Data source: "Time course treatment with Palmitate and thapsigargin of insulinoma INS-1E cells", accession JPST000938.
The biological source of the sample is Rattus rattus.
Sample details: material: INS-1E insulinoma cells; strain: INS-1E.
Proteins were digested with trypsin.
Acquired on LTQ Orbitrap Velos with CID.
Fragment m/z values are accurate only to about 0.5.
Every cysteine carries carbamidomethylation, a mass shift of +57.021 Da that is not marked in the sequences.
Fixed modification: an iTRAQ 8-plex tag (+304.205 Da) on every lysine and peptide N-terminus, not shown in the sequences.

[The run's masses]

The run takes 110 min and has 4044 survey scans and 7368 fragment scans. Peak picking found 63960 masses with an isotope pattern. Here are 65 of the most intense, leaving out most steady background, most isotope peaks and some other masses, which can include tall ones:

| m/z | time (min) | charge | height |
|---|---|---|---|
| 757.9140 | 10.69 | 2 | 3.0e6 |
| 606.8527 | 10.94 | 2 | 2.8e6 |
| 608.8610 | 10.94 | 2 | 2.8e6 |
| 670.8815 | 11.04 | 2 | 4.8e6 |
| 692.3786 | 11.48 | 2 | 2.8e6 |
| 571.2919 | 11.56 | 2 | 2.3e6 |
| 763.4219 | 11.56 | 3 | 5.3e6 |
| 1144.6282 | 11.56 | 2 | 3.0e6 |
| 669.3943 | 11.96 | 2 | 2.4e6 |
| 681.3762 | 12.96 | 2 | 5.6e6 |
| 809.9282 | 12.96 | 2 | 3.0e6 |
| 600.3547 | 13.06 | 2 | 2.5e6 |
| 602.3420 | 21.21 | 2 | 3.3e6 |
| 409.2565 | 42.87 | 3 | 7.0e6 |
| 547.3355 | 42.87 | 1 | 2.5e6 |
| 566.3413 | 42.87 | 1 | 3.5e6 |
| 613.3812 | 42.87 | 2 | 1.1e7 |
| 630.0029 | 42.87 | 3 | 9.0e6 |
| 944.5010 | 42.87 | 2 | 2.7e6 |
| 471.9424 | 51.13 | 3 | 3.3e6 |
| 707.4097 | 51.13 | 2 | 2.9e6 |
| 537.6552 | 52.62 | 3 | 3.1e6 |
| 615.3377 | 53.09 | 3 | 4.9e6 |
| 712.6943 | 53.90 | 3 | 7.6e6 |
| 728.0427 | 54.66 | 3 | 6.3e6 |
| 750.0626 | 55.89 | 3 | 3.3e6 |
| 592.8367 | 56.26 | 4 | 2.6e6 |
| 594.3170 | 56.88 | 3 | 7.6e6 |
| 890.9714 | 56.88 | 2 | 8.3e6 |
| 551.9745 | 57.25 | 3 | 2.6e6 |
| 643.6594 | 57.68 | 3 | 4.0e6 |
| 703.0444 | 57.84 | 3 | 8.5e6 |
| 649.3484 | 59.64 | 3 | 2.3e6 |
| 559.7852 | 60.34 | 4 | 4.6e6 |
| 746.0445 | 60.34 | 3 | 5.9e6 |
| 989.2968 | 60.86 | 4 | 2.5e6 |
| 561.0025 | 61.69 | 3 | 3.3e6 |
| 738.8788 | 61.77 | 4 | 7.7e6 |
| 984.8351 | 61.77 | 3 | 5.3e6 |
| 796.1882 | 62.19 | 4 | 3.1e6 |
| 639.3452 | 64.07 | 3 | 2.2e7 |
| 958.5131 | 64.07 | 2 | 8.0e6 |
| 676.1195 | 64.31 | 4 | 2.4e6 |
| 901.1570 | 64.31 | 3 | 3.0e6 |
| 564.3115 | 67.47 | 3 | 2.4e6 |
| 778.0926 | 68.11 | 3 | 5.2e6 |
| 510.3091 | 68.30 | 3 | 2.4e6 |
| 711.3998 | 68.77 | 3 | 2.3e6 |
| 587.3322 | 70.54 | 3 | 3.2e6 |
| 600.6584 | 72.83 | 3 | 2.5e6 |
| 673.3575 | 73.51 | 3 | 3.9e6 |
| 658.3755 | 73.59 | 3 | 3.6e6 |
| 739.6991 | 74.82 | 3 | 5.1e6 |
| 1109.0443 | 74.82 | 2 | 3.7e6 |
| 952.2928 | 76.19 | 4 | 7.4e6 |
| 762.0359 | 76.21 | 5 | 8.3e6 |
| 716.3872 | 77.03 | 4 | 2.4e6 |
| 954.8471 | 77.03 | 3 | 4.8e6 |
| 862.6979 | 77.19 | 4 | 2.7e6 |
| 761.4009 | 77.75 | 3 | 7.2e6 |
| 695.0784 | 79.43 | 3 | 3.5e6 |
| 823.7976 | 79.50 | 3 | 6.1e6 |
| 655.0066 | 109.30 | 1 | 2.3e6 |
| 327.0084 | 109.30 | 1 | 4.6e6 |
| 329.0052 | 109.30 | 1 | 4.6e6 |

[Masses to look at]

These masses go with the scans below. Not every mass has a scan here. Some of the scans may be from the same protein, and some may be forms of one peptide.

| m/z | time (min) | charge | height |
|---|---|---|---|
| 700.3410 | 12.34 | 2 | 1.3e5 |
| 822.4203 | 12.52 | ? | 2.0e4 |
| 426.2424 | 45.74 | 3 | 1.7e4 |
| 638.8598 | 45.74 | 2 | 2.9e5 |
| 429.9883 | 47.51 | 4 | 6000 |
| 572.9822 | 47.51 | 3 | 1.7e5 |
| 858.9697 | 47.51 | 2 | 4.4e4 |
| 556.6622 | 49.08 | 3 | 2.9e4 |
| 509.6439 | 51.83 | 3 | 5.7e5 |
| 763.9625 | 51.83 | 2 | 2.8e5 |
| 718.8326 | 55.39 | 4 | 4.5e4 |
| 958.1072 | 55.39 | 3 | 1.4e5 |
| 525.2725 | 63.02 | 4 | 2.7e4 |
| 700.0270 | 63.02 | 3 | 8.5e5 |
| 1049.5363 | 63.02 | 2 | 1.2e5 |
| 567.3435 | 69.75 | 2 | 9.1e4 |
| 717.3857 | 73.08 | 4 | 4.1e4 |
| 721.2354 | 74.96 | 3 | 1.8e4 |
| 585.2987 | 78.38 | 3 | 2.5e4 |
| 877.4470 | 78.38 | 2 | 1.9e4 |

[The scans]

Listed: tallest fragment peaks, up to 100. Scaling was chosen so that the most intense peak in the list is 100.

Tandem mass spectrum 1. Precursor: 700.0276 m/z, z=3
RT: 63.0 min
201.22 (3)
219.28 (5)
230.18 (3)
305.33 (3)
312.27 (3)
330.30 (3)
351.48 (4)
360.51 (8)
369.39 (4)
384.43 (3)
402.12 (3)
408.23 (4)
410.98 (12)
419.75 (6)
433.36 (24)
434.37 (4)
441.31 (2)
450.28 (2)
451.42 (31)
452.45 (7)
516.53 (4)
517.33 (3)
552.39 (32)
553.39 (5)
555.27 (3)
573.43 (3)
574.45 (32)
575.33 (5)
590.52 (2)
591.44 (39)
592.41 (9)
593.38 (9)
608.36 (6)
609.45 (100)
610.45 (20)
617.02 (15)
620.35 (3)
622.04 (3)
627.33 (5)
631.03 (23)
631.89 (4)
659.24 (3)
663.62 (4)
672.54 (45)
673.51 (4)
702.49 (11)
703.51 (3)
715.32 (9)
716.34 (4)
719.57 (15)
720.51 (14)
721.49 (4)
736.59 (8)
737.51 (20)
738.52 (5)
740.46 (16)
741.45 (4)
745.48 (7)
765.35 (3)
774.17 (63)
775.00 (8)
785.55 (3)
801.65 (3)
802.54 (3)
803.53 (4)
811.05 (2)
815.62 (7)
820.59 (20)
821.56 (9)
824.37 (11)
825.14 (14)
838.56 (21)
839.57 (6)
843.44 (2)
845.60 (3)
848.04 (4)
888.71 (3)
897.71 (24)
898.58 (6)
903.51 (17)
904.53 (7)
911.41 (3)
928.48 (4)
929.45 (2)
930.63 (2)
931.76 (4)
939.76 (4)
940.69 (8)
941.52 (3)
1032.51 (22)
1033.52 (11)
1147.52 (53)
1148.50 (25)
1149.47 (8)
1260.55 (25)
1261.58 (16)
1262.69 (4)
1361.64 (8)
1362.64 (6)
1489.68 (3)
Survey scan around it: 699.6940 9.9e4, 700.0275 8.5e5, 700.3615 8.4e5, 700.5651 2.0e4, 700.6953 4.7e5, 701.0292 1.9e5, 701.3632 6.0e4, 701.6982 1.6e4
Hits:
1) QCFYEDITQGTK (almost certain, 99%)
Protein: Transmembrane emp24 domain-containing protein 7 (Tmed7, D3ZTX0, Rattus norvegicus)
Assignments: y3 (609.45); b10²⁺ (774.17); b6 (1147.52); b8-H2O²⁺ (672.54); y3-H2O (591.44); y2 (552.39); b6²⁺ (574.45); y1 (451.42); b6 iso1 (1148.50); b7 (1260.55); b1 (433.36); b7²⁺ (631.03); b5 (1032.51); y5 (838.56); y4 (737.51); y3 iso1 (610.45); y5-H2O (820.59); b4 (903.51); b7 iso1 (1261.58); b3 (740.46); y4-H2O (719.57); b11²⁺ or y11-H2O²⁺ (824.37); b5 iso1 (1033.52); b8 (1361.64); b4 iso1 (904.53); y1 iso1 (452.45); b8 iso1 (1362.64); y5 iso1 (839.57); y2 iso1 (553.39); y4 iso1 (738.52); b3 iso1 (741.45); b9 (1489.68)

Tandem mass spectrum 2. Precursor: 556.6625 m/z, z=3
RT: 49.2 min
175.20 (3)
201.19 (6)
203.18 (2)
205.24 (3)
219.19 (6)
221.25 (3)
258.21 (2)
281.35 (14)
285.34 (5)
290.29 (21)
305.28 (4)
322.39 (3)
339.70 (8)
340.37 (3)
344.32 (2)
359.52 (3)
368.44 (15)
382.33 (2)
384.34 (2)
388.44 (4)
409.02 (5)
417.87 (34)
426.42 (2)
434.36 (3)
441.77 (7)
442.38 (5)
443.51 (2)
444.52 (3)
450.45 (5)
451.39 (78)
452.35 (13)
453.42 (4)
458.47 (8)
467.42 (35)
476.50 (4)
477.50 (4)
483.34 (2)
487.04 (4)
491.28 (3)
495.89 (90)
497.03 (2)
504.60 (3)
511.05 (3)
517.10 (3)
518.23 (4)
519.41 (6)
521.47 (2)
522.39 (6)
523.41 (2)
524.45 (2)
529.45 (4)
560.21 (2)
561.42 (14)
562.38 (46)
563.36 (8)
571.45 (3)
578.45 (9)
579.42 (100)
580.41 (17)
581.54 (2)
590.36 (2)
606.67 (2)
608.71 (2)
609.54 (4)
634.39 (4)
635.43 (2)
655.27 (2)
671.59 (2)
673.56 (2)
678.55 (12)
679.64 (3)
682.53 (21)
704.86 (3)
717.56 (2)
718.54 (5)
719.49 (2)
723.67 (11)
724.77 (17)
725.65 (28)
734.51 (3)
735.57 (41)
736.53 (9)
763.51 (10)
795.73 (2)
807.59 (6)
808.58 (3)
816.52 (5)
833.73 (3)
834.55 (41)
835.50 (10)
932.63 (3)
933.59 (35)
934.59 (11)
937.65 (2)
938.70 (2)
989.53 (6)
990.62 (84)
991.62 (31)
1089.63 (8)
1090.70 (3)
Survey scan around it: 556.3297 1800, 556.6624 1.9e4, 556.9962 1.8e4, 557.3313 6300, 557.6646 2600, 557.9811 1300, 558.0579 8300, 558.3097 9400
Hits:
1) TLDEAVGVQK (almost certain, 99%)
Protein: Ribosomal protein S6 kinase related (Bltp2, F1LSX1, Rattus norvegicus)
Assignments: y2 (579.42); b7²⁺ (495.89); b7 (990.62); y1 (451.39); y2-NH3 (562.38); y4 (735.57); b5 or y5 (834.55); b6 (933.59); b6²⁺ (467.42); y5²⁺ or b5²⁺ (417.87); b7 iso1 (991.62); y2²⁺ (290.29); y2 iso1 (580.41); y4²⁺ (368.44); y2-H2O (561.42); y1 iso1 (452.35); y3 (678.55); b6 iso1 (934.59); b4 (763.51); y4 iso1 (736.53); y3²⁺ (339.70); b8 (1089.63); y2-NH3 iso1 (563.36); b2 (519.41); y4-NH3 (718.54); b3 (634.39); y3 iso1 (679.64); b8 iso1 (1090.70); y1-NH3 (434.36); y4-NH3 iso1 (719.49); y4-H2O (717.56); b3 iso1 (635.43)

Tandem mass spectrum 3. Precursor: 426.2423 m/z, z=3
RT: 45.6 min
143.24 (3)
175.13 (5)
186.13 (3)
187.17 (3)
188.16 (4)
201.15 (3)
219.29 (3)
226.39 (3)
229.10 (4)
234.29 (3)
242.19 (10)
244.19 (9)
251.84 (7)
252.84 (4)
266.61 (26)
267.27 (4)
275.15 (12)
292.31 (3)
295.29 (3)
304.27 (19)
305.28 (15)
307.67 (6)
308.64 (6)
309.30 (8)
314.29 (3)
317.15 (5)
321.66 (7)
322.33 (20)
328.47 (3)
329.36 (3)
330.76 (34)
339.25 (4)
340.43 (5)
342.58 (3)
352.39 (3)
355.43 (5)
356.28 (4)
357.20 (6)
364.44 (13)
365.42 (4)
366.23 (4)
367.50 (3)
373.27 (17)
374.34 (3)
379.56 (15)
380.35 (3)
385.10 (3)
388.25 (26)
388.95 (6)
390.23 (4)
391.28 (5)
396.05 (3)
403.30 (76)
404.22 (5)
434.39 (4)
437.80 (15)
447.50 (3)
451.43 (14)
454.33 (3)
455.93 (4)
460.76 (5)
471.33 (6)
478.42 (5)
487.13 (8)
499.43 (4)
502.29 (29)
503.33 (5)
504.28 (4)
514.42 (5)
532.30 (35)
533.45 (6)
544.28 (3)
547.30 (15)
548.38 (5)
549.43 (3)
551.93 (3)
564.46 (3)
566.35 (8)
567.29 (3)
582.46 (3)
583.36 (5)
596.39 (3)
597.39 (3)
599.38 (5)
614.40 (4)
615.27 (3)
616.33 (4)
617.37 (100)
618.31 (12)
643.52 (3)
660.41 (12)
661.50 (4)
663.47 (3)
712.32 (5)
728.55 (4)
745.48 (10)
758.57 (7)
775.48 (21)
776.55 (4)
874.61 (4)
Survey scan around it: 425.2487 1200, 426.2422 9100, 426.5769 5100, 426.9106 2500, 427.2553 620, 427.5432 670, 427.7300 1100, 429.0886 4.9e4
Hits:
1) NLQDVVER (almost certain, 99%)
Protein: DNA ligase (Lig3, A6HHE1, Rattus norvegicus)
Assignments: y5 (617.37); y3 (403.30); b2 (532.30); b3²⁺ (330.76); y4 (502.29); b4²⁺ (388.25); b4 (775.48); y2 (304.27); y6²⁺ (373.27); b5²⁺ (437.80); y6-H2O²⁺ (364.44); b3 (660.41); y5 iso1 (618.31); y6 (745.48); b2 iso1 (533.45); y1 (175.13); a1 (391.28); y4 iso1 (503.33); y3 iso1 (404.22); b5 (874.61); b3 iso1 (661.50); b4 iso1 (776.55)

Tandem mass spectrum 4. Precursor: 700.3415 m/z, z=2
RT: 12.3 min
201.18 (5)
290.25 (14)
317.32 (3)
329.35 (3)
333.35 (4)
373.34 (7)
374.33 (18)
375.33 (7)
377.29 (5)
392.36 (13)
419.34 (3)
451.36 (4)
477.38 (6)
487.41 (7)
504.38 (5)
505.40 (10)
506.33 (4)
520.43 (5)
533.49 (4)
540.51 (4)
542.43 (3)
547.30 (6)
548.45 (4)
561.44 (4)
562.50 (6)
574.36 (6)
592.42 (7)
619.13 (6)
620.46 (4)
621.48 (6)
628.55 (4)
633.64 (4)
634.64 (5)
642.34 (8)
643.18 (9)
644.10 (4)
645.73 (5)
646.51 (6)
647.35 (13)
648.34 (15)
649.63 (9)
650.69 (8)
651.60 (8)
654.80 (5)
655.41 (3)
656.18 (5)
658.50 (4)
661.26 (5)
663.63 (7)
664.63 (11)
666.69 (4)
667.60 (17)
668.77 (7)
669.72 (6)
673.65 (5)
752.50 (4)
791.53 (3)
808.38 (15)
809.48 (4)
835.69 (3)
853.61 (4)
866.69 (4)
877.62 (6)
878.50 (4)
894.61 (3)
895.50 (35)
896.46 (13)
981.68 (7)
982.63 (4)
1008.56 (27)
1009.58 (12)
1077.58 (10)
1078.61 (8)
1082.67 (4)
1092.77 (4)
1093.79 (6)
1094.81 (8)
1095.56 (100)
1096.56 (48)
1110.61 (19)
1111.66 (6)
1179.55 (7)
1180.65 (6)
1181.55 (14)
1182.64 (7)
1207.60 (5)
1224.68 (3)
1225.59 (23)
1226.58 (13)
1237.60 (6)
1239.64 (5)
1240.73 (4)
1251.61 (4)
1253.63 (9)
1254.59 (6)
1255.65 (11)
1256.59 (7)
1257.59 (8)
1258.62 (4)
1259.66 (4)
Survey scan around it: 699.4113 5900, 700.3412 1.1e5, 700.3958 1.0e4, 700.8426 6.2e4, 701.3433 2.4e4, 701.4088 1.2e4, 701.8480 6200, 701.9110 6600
Hits:
1) SLSCTQEDR (almost certain, 99%)
Protein: Sodium/hydrogen exchanger (Slc9a7, A0ABK0LXD6, Rattus norvegicus)
Assignments: y7 (895.50); y8 (1008.56); b8 (1225.59); b7 (1110.61); y5 (648.34); y6 (808.38); y2 (290.25); b1 (392.36); b8 iso1 (1226.58); y7 iso1 (896.46); y8 iso1 (1009.58); b2 (505.40); b3 (592.42); b6 (981.68); b2-H2O (487.41); b7 iso1 (1111.66); a2 (477.38); b3-H2O (574.36); y4 (547.30); b8-H2O (1207.60); y6 iso1 (809.48); b4 (752.50); b5 (853.61); b6 iso1 (982.63); b2 iso1 (506.33); y3 (419.34)

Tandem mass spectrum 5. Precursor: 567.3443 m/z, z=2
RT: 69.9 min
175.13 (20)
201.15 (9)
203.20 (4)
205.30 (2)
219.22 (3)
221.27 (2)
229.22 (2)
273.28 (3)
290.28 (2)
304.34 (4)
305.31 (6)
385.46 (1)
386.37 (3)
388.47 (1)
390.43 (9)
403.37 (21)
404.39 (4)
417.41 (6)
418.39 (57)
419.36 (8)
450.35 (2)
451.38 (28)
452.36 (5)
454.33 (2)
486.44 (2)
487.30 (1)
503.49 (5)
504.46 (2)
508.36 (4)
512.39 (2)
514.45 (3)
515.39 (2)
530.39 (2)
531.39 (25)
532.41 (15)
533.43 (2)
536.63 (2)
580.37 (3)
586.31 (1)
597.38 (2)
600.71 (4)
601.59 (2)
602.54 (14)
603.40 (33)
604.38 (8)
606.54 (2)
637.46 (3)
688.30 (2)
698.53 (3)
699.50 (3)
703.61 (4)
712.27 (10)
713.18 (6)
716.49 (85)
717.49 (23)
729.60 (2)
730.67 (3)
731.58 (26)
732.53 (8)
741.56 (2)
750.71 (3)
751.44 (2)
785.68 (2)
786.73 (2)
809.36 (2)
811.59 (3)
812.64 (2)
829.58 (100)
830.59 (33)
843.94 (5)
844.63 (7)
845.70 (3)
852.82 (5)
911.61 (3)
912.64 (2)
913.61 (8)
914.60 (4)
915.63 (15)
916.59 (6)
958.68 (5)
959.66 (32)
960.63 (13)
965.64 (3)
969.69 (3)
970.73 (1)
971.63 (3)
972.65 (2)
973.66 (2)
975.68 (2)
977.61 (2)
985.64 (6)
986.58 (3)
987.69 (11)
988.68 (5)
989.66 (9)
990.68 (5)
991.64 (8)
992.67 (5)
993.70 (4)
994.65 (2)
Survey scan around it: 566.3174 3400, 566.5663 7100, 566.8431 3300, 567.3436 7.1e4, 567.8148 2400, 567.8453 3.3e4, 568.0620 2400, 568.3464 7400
Hits:
1) LLAELDR (highly likely, 85%)
Protein: GTP-binding protein REM 2 (Rem2, Q9WTY2, Rattus norvegicus)
Assignments: y6 (716.49); b1 (418.39); y5 (603.40); b6 (959.66); b4 (731.58); b2 (531.39); y6 iso1 (717.49); y3 (403.37); y1 (175.13); b3 (602.54); b6 iso1 (960.63); a1 (390.43); y5 iso1 (604.38); b1 iso1 (419.36); b4 iso1 (732.53); b5 (844.63); a2 (503.49); y3 iso1 (404.39); y3-NH3 (386.37); y2-NH3 (273.28); y6-NH3 (699.50); y6-H2O (698.53); b5 iso1 (845.70); y2 (290.28)

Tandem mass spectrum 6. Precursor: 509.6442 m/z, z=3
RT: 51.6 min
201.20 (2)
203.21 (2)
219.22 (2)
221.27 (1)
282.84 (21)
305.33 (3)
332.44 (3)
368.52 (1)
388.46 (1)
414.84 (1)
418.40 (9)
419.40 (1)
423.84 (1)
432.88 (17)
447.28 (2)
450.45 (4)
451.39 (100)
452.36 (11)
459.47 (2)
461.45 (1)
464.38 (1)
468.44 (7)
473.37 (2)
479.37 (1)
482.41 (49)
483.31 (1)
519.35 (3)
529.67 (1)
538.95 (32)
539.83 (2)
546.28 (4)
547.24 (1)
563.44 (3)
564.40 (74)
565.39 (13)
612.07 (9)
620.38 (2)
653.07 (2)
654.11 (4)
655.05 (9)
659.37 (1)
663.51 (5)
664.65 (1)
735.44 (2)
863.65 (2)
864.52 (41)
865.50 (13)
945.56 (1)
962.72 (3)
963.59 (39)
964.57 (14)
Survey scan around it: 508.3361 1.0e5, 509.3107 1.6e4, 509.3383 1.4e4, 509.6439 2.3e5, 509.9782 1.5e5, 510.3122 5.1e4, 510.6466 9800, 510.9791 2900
Hits:
1) LTTDEVIK (almost certain, 99%)
Protein: Protein phosphatase 1G (Ppm1g, F1LNI5, Rattus norvegicus)
Assignments: y1 (451.39); y2 (564.40); b6²⁺ (482.41); b5 (864.52); b6 (963.59); b7²⁺ (538.95); y2²⁺ (282.84); b5²⁺ (432.88); b6 iso1 (964.57); b5 iso1 (865.50); y2 iso1 (565.39); y1 iso1 (452.36); b1 (418.40); y3 (663.51); y3²⁺ (332.44); b2 (519.35); b3 (620.38); b6-H2O²⁺ (473.37); b4 (735.44); b1 iso1 (419.40); y3 iso1 (664.65)

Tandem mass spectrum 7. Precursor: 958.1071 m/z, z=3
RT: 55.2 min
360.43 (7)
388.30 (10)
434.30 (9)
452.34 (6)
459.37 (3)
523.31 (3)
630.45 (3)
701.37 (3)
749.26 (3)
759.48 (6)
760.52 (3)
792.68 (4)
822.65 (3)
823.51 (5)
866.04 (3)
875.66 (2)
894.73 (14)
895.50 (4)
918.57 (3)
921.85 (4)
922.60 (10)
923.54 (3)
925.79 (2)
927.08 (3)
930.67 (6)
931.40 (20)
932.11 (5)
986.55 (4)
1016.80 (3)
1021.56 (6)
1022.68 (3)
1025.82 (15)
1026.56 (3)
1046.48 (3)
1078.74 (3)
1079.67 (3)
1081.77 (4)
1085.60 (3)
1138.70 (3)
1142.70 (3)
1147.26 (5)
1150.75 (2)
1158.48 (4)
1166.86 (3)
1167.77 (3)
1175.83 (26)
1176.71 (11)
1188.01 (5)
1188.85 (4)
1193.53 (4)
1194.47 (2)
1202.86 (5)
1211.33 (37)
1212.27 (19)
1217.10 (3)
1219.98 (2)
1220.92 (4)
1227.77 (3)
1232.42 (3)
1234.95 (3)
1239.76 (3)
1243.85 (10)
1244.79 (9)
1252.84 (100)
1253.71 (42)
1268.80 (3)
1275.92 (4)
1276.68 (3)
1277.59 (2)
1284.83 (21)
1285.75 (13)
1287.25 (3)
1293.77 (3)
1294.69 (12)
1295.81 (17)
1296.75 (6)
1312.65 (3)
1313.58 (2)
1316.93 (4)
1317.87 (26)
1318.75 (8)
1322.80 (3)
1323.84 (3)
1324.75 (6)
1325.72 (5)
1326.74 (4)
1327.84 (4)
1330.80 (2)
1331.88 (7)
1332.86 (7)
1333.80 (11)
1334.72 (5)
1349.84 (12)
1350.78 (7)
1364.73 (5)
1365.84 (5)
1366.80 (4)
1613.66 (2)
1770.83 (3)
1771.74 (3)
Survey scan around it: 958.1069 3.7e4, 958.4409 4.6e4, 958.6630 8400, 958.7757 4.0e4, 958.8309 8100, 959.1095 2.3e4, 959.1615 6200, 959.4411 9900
Hits:
1) M[+15.9949]AGNEYVGFSNATFQSERESGDR (almost certain, 99%)
Protein: Glutaminase kidney isoform, mitochondrial (Gls, P13264, Rattus norvegicus)
Assignments: y22²⁺ (1211.33); y21²⁺ (1175.83); y18²⁺ (1025.82); y16²⁺ (894.73); b22²⁺ (1349.84); y11-NH3 (1294.69); y4 (434.30); b1 (452.34); y10-NH3 (1193.53); b6 (986.55); y15²⁺ (866.04); y6-H2O (701.37); b8 (1142.70); b7 (1085.60); b2 (523.31); y9-NH3 (1046.48); y10-NH3 iso1 (1194.47)

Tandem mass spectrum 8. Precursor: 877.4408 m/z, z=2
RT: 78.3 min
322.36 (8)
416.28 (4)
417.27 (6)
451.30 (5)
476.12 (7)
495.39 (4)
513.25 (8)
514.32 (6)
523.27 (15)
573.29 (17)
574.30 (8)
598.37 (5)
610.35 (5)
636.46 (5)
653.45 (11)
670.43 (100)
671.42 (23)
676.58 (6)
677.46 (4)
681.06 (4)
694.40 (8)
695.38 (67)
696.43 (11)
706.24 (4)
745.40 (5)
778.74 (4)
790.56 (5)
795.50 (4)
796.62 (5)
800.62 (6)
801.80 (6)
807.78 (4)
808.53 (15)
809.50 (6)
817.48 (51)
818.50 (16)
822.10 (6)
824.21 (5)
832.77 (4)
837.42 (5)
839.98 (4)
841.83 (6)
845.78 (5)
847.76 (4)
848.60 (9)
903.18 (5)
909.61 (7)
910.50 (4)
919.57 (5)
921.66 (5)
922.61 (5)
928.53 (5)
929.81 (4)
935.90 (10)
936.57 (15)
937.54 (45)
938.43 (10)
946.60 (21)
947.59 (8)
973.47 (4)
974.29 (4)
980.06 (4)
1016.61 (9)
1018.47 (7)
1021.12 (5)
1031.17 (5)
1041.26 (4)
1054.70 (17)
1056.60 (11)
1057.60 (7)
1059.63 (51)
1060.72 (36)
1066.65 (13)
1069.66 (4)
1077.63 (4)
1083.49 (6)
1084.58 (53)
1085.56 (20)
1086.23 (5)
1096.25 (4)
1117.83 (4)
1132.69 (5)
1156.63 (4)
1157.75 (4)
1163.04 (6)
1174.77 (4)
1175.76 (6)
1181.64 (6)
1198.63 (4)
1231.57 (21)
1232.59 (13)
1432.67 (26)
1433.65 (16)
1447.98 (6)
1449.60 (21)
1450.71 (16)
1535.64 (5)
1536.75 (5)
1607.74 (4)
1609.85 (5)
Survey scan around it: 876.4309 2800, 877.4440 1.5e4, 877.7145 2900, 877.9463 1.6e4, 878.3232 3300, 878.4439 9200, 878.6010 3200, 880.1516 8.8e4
Hits:
1) W[+31.9898]GDIEFPPPFGR (highly likely, 90%)
Protein: ATP-citrate synthase (Acly, P16638, Rattus norvegicus)
Assignments: y6 (670.43); b3 (695.38); b6 (1084.58); y9 (1059.63); y7 (817.48); b5 (937.54); y9 iso1 (1060.72); y6 iso1 (671.42); y11 (1231.57); y8 (946.60); b6 iso1 (1085.56); y5 (573.29); y7 iso1 (818.50); b4 (808.53); b1 (523.27); b6-H2O (1066.65); y11 iso1 (1232.59); a6 (1056.60); b3 iso1 (696.43); y6-NH3 (653.45); b5 iso1 (938.43); y8 iso1 (947.59); y5 iso1 (574.30); a5 (909.61); b7 (1181.64); b4 iso1 (809.50); y8-H2O (928.53); b5-H2O (919.57); y10 (1174.77); y10-H2O (1156.63); a1 (495.39)

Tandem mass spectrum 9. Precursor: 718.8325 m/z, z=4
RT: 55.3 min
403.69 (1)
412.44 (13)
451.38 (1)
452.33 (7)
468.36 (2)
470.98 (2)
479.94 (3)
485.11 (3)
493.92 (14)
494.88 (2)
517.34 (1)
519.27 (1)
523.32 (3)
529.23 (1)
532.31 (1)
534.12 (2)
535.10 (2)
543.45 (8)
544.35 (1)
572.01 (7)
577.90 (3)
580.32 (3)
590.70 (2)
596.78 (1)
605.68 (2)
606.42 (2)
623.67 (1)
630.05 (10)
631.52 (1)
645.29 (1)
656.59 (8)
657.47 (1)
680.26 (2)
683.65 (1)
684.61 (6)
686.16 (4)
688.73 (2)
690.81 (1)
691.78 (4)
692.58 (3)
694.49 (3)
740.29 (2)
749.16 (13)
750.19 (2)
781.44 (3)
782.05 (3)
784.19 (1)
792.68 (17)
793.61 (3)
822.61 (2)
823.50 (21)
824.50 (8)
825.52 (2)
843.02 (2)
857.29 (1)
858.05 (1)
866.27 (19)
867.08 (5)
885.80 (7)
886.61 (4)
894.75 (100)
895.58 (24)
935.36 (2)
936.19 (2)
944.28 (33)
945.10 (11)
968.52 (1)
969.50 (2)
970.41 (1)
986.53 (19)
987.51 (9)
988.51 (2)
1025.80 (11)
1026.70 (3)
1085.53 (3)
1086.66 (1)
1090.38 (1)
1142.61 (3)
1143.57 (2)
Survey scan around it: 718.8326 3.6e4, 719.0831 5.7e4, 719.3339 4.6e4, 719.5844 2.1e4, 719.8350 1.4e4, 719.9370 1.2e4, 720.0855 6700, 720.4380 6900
Same neutral mass as scan 7, at another charge and at about the same time. Recurring here: scan 7's b1, b2, b6, b7, b8, y15²⁺, y16²⁺ and y18²⁺.
Hits:
1) M[+15.9949]AGNEYVGFSNATFQSERESGDR (almost certain, 99%)
Protein: Glutaminase kidney isoform, mitochondrial (Gls, P13264, Rattus norvegicus)
Assignments: y16²⁺ (894.75); y17²⁺ (944.28); b5 (823.50); b6 (986.53); y15²⁺ (866.27); y14²⁺ (792.68); b6²⁺ or y13-H2O³⁺ (493.92); b5²⁺ (412.44); y13²⁺ (749.16); y18²⁺ (1025.80); y17³⁺ (630.05); b6 iso1 (987.51); b7²⁺ (543.45); b5 iso1 (824.50); y11²⁺ (656.59); b1 (452.33); b4 (694.49); b8 (1142.61); b12²⁺ (781.44); b2 (523.32); b7 (1085.53); b3 (580.32); b8 iso1 (1143.57); b7 iso1 (1086.66)

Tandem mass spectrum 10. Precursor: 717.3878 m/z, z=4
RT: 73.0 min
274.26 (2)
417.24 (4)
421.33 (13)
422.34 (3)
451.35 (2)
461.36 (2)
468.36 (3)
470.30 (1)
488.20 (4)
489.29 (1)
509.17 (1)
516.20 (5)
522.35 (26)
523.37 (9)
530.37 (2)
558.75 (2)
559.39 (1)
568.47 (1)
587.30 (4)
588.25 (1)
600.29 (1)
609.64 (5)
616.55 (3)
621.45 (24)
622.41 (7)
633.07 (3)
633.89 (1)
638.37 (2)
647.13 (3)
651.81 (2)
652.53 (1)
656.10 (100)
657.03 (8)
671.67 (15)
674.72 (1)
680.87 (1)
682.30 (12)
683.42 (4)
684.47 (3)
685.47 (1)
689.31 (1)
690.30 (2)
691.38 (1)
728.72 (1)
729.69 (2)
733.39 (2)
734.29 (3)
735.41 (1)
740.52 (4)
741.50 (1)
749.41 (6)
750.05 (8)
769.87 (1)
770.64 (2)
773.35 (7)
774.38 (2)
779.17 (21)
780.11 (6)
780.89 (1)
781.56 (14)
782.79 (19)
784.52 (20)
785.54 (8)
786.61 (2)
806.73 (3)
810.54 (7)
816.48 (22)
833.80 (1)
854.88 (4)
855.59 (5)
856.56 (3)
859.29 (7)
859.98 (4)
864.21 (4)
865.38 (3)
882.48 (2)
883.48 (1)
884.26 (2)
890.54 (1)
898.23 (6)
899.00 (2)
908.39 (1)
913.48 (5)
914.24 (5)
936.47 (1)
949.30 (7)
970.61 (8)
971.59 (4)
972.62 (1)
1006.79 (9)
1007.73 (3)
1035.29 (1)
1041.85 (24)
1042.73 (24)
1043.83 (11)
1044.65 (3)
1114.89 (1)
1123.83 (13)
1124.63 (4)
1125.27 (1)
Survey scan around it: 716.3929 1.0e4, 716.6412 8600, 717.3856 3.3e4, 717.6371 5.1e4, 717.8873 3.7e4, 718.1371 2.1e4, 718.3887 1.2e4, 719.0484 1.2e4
Hits:
1) YVDVPKPGM[+15.9949]DVADAYVTFVR (almost certain, 99%)
Protein: Calcium-dependent secretion activator 1 (Cadps, Q62717, Rattus norvegicus)
Assignments: b6²⁺ (656.10); y4 (522.35); y5 (621.45); y14²⁺ (779.17); y6 (784.52); b4 (781.56); b15²⁺ (1123.83); y3 (421.33); b3 (682.30); b13²⁺ (1006.79); y4 iso1 (523.37); y6 iso1 (785.54); y8 (970.61); y5 iso1 (622.41); y7 (855.59); b3 iso1 (683.42); b10²⁺ (864.21); y8 iso1 (971.59); y7 iso1 (856.56); b1 (468.36); y3 iso1 (422.34); y2 (274.26)

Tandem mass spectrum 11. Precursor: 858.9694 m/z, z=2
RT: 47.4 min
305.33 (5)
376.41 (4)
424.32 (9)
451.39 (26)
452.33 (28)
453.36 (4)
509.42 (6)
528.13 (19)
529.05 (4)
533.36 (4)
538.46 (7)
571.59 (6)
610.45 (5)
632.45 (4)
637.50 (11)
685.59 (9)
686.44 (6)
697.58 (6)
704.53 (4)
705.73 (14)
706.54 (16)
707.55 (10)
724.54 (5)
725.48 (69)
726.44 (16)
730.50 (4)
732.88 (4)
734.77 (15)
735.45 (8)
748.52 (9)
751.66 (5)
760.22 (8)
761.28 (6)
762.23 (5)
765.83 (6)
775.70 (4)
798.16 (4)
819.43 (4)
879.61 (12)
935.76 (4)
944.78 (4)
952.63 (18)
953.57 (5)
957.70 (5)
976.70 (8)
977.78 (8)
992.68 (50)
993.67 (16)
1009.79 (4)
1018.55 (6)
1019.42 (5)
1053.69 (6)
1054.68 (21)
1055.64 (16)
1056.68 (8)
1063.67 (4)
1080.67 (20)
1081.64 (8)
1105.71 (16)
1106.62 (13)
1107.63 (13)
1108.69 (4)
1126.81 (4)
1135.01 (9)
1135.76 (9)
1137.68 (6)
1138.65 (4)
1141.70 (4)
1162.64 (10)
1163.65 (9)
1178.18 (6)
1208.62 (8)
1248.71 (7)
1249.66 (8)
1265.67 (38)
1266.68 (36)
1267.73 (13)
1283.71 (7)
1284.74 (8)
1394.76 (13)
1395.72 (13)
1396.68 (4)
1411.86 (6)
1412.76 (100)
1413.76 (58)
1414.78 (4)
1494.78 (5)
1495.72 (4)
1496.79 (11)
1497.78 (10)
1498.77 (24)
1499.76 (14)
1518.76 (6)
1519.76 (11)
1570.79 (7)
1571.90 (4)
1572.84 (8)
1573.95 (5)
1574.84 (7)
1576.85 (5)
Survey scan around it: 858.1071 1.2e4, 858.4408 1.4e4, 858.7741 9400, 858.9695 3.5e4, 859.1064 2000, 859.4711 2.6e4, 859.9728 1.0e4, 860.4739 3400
Hits:
1) FGTDLNQGEK (almost certain, 99%)
Protein: Striatin 4 (Strn4, A0A8I6AK86, Rattus norvegicus)
Assignments: b4 (725.48); y6 (992.68); y9 (1265.67); b1 (452.33); y1 (451.39); b7 (1080.67); b6 (952.63); b4 iso1 (726.44); y6 iso1 (993.67); y7 (1107.63); y5 (879.61); y3 (637.50); a1 (424.32); y4-NH3 (748.52); b7 iso1 (1081.64); b9-NH3 (1249.66); y8 (1208.62); b8 (1137.68); b2 (509.42); b6 iso1 (953.57); b3 (610.45); b1 iso1 (453.36); y7 iso1 (1108.69); b7-NH3 (1063.67); b8 iso1 (1138.65)

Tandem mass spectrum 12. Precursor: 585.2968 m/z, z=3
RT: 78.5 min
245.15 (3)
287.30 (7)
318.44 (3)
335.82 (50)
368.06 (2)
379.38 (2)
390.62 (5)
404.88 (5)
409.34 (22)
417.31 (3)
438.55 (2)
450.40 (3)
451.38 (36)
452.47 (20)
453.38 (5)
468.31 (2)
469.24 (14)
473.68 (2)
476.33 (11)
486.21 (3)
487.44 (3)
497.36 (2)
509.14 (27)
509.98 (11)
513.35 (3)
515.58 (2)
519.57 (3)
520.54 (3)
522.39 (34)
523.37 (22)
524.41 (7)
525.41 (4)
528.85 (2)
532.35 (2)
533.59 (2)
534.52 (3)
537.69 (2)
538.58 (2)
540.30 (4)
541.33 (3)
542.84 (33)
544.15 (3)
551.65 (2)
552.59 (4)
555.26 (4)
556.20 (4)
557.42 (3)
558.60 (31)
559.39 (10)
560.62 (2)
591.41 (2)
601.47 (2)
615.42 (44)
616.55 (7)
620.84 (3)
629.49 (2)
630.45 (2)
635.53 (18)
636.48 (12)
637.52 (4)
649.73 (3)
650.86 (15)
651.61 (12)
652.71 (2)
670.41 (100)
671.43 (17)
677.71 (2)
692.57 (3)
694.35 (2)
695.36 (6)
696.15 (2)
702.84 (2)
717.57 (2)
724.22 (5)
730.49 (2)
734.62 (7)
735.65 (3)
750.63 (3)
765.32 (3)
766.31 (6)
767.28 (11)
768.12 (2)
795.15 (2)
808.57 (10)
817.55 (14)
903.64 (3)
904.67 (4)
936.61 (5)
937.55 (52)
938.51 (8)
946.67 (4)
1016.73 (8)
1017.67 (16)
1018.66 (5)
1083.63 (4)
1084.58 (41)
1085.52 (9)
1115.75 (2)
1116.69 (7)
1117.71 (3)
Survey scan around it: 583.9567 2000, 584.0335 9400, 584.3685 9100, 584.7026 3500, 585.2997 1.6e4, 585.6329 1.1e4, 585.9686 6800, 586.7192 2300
The same neutral mass as scan 8, at another charge and at about the same time. Recurring here: scan 8's b3, b4, b5, b6, y6 and y7.
Hits:
1) W[+31.9898]GDIEFPPPFGR (highly likely, 90%)
Protein: ATP-citrate synthase (Acly, P16638, Rattus norvegicus)
Assignments: y6 (670.41); b5 (937.55); y6²⁺ (335.82); b6 (1084.58); b6²⁺ (542.84); y7²⁺ (409.34); y6 iso1 (671.43); y7 (817.55); y4 (476.33); b4 (808.57); b6 iso1 (1085.52); b5 iso1 (938.51); b3 (695.36); b7²⁺ (591.41)

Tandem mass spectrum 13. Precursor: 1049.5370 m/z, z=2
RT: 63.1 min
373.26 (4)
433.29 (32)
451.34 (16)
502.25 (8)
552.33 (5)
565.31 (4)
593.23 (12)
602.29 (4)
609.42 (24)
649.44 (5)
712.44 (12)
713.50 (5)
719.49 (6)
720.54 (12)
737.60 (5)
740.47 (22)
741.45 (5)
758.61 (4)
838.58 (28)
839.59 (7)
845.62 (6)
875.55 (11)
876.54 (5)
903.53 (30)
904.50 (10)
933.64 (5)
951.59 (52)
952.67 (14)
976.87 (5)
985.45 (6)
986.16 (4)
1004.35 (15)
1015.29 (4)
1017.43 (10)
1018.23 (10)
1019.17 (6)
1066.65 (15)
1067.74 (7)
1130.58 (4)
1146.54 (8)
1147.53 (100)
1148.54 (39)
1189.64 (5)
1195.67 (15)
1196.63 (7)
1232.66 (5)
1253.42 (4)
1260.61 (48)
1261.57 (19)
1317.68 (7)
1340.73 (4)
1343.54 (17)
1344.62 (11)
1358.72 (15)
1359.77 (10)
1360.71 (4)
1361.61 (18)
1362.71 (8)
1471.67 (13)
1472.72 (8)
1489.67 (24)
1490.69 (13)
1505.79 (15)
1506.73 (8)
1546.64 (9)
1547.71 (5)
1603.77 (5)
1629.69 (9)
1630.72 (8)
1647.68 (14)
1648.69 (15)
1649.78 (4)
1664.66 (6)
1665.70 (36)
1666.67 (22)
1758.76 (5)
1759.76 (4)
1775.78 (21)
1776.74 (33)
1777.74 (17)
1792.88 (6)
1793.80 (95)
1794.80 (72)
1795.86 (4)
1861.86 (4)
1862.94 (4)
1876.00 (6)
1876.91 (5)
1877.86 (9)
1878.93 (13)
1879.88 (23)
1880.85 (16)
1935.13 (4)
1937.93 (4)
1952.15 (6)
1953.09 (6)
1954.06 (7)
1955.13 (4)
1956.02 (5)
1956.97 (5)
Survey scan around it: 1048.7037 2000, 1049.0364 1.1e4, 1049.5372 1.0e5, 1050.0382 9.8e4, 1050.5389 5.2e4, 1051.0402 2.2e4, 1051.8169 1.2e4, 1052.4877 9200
The same neutral mass as scan 1, in a different charge state and at about the same time. Shared peaks include that scan's b7, b8, b9, y1, y2, y3, y4 and y5.
Hits:
1) QCFYEDITQGTK (almost certain, 99%)
Protein: Transmembrane emp24 domain-containing protein 7 (Tmed7, D3ZTX0, Rattus norvegicus)
Assignments: b6 (1147.53); y6 (951.59); b7 (1260.61); b6 iso1 (1148.54); y11 (1665.70); b1 (433.29); b4 (903.53); y5 (838.58); b9 (1489.67); y3 (609.42); y11 iso1 (1666.67); b3 (740.47); b7 iso1 (1261.57); b8 (1361.61); y1 (451.34); y9 (1358.72); y8 (1195.67); y7 (1066.65); y10 (1505.79); y6 iso1 (952.67); b9-H2O (1471.67); b9 iso1 (1490.69); a3 (712.44); b2 (593.23); a4 (875.55); b4 iso1 (904.50); y9 iso1 (1359.77); b11-H2O (1629.69); b10 (1546.64); b8 iso1 (1362.71); y10 iso1 (1506.73); y5 iso1 (839.59); y7 iso1 (1067.74); y8 iso1 (1196.63); y4-H2O (719.49); b3 iso1 (741.45); y2 (552.33); b10 iso1 (1547.71); y6-H2O (933.64); a7 (1232.66); y4 (737.60); b6-NH3 (1130.58); a2 (565.31); y9-H2O (1340.73)

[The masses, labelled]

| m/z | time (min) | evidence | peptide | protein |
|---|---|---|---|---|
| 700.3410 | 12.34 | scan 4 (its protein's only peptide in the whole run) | SLSCTQEDR | Slc9a7 (rests on one peptide) |
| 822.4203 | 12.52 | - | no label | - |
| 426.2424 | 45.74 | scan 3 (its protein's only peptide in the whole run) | NLQDVVER | Lig3 (rests on one peptide) |
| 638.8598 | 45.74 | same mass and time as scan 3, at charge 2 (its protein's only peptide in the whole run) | NLQDVVER | Lig3 (rests on one peptide) |
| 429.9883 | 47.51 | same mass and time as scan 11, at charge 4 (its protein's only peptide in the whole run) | FGTDLNQGEK | Strn4 (rests on one peptide) |
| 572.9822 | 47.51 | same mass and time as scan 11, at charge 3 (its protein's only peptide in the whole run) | FGTDLNQGEK | Strn4 (rests on one peptide) |
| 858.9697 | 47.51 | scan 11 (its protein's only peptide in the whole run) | FGTDLNQGEK | Strn4 (rests on one peptide) |
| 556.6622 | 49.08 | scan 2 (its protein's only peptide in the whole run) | TLDEAVGVQK | Bltp2 (rests on one peptide) |
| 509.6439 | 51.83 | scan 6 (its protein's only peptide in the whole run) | LTTDEVIK | Ppm1g (rests on one peptide) |
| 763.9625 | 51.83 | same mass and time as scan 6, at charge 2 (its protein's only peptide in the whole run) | LTTDEVIK | Ppm1g (rests on one peptide) |
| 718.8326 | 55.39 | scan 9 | M[+15.9949]AGNEYVGFSNATFQSERESGDR | Gls |
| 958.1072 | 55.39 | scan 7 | M[+15.9949]AGNEYVGFSNATFQSERESGDR | Gls |
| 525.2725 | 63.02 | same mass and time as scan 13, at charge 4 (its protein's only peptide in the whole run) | QCFYEDITQGTK | Tmed7 (rests on one peptide) |
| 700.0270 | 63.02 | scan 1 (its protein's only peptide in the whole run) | QCFYEDITQGTK | Tmed7 (rests on one peptide) |
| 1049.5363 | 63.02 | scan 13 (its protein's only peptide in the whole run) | QCFYEDITQGTK | Tmed7 (rests on one peptide) |
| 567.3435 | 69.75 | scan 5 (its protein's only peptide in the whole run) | LLAELDR | Rem2 (rests on one peptide) |
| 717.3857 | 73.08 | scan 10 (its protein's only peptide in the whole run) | YVDVPKPGM[+15.9949]DVADAYVTFVR | Cadps (rests on one peptide) |
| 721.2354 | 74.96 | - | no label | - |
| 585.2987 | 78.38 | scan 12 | W[+31.9898]GDIEFPPPFGR | Acly |
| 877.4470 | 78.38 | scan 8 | W[+31.9898]GDIEFPPPFGR | Acly |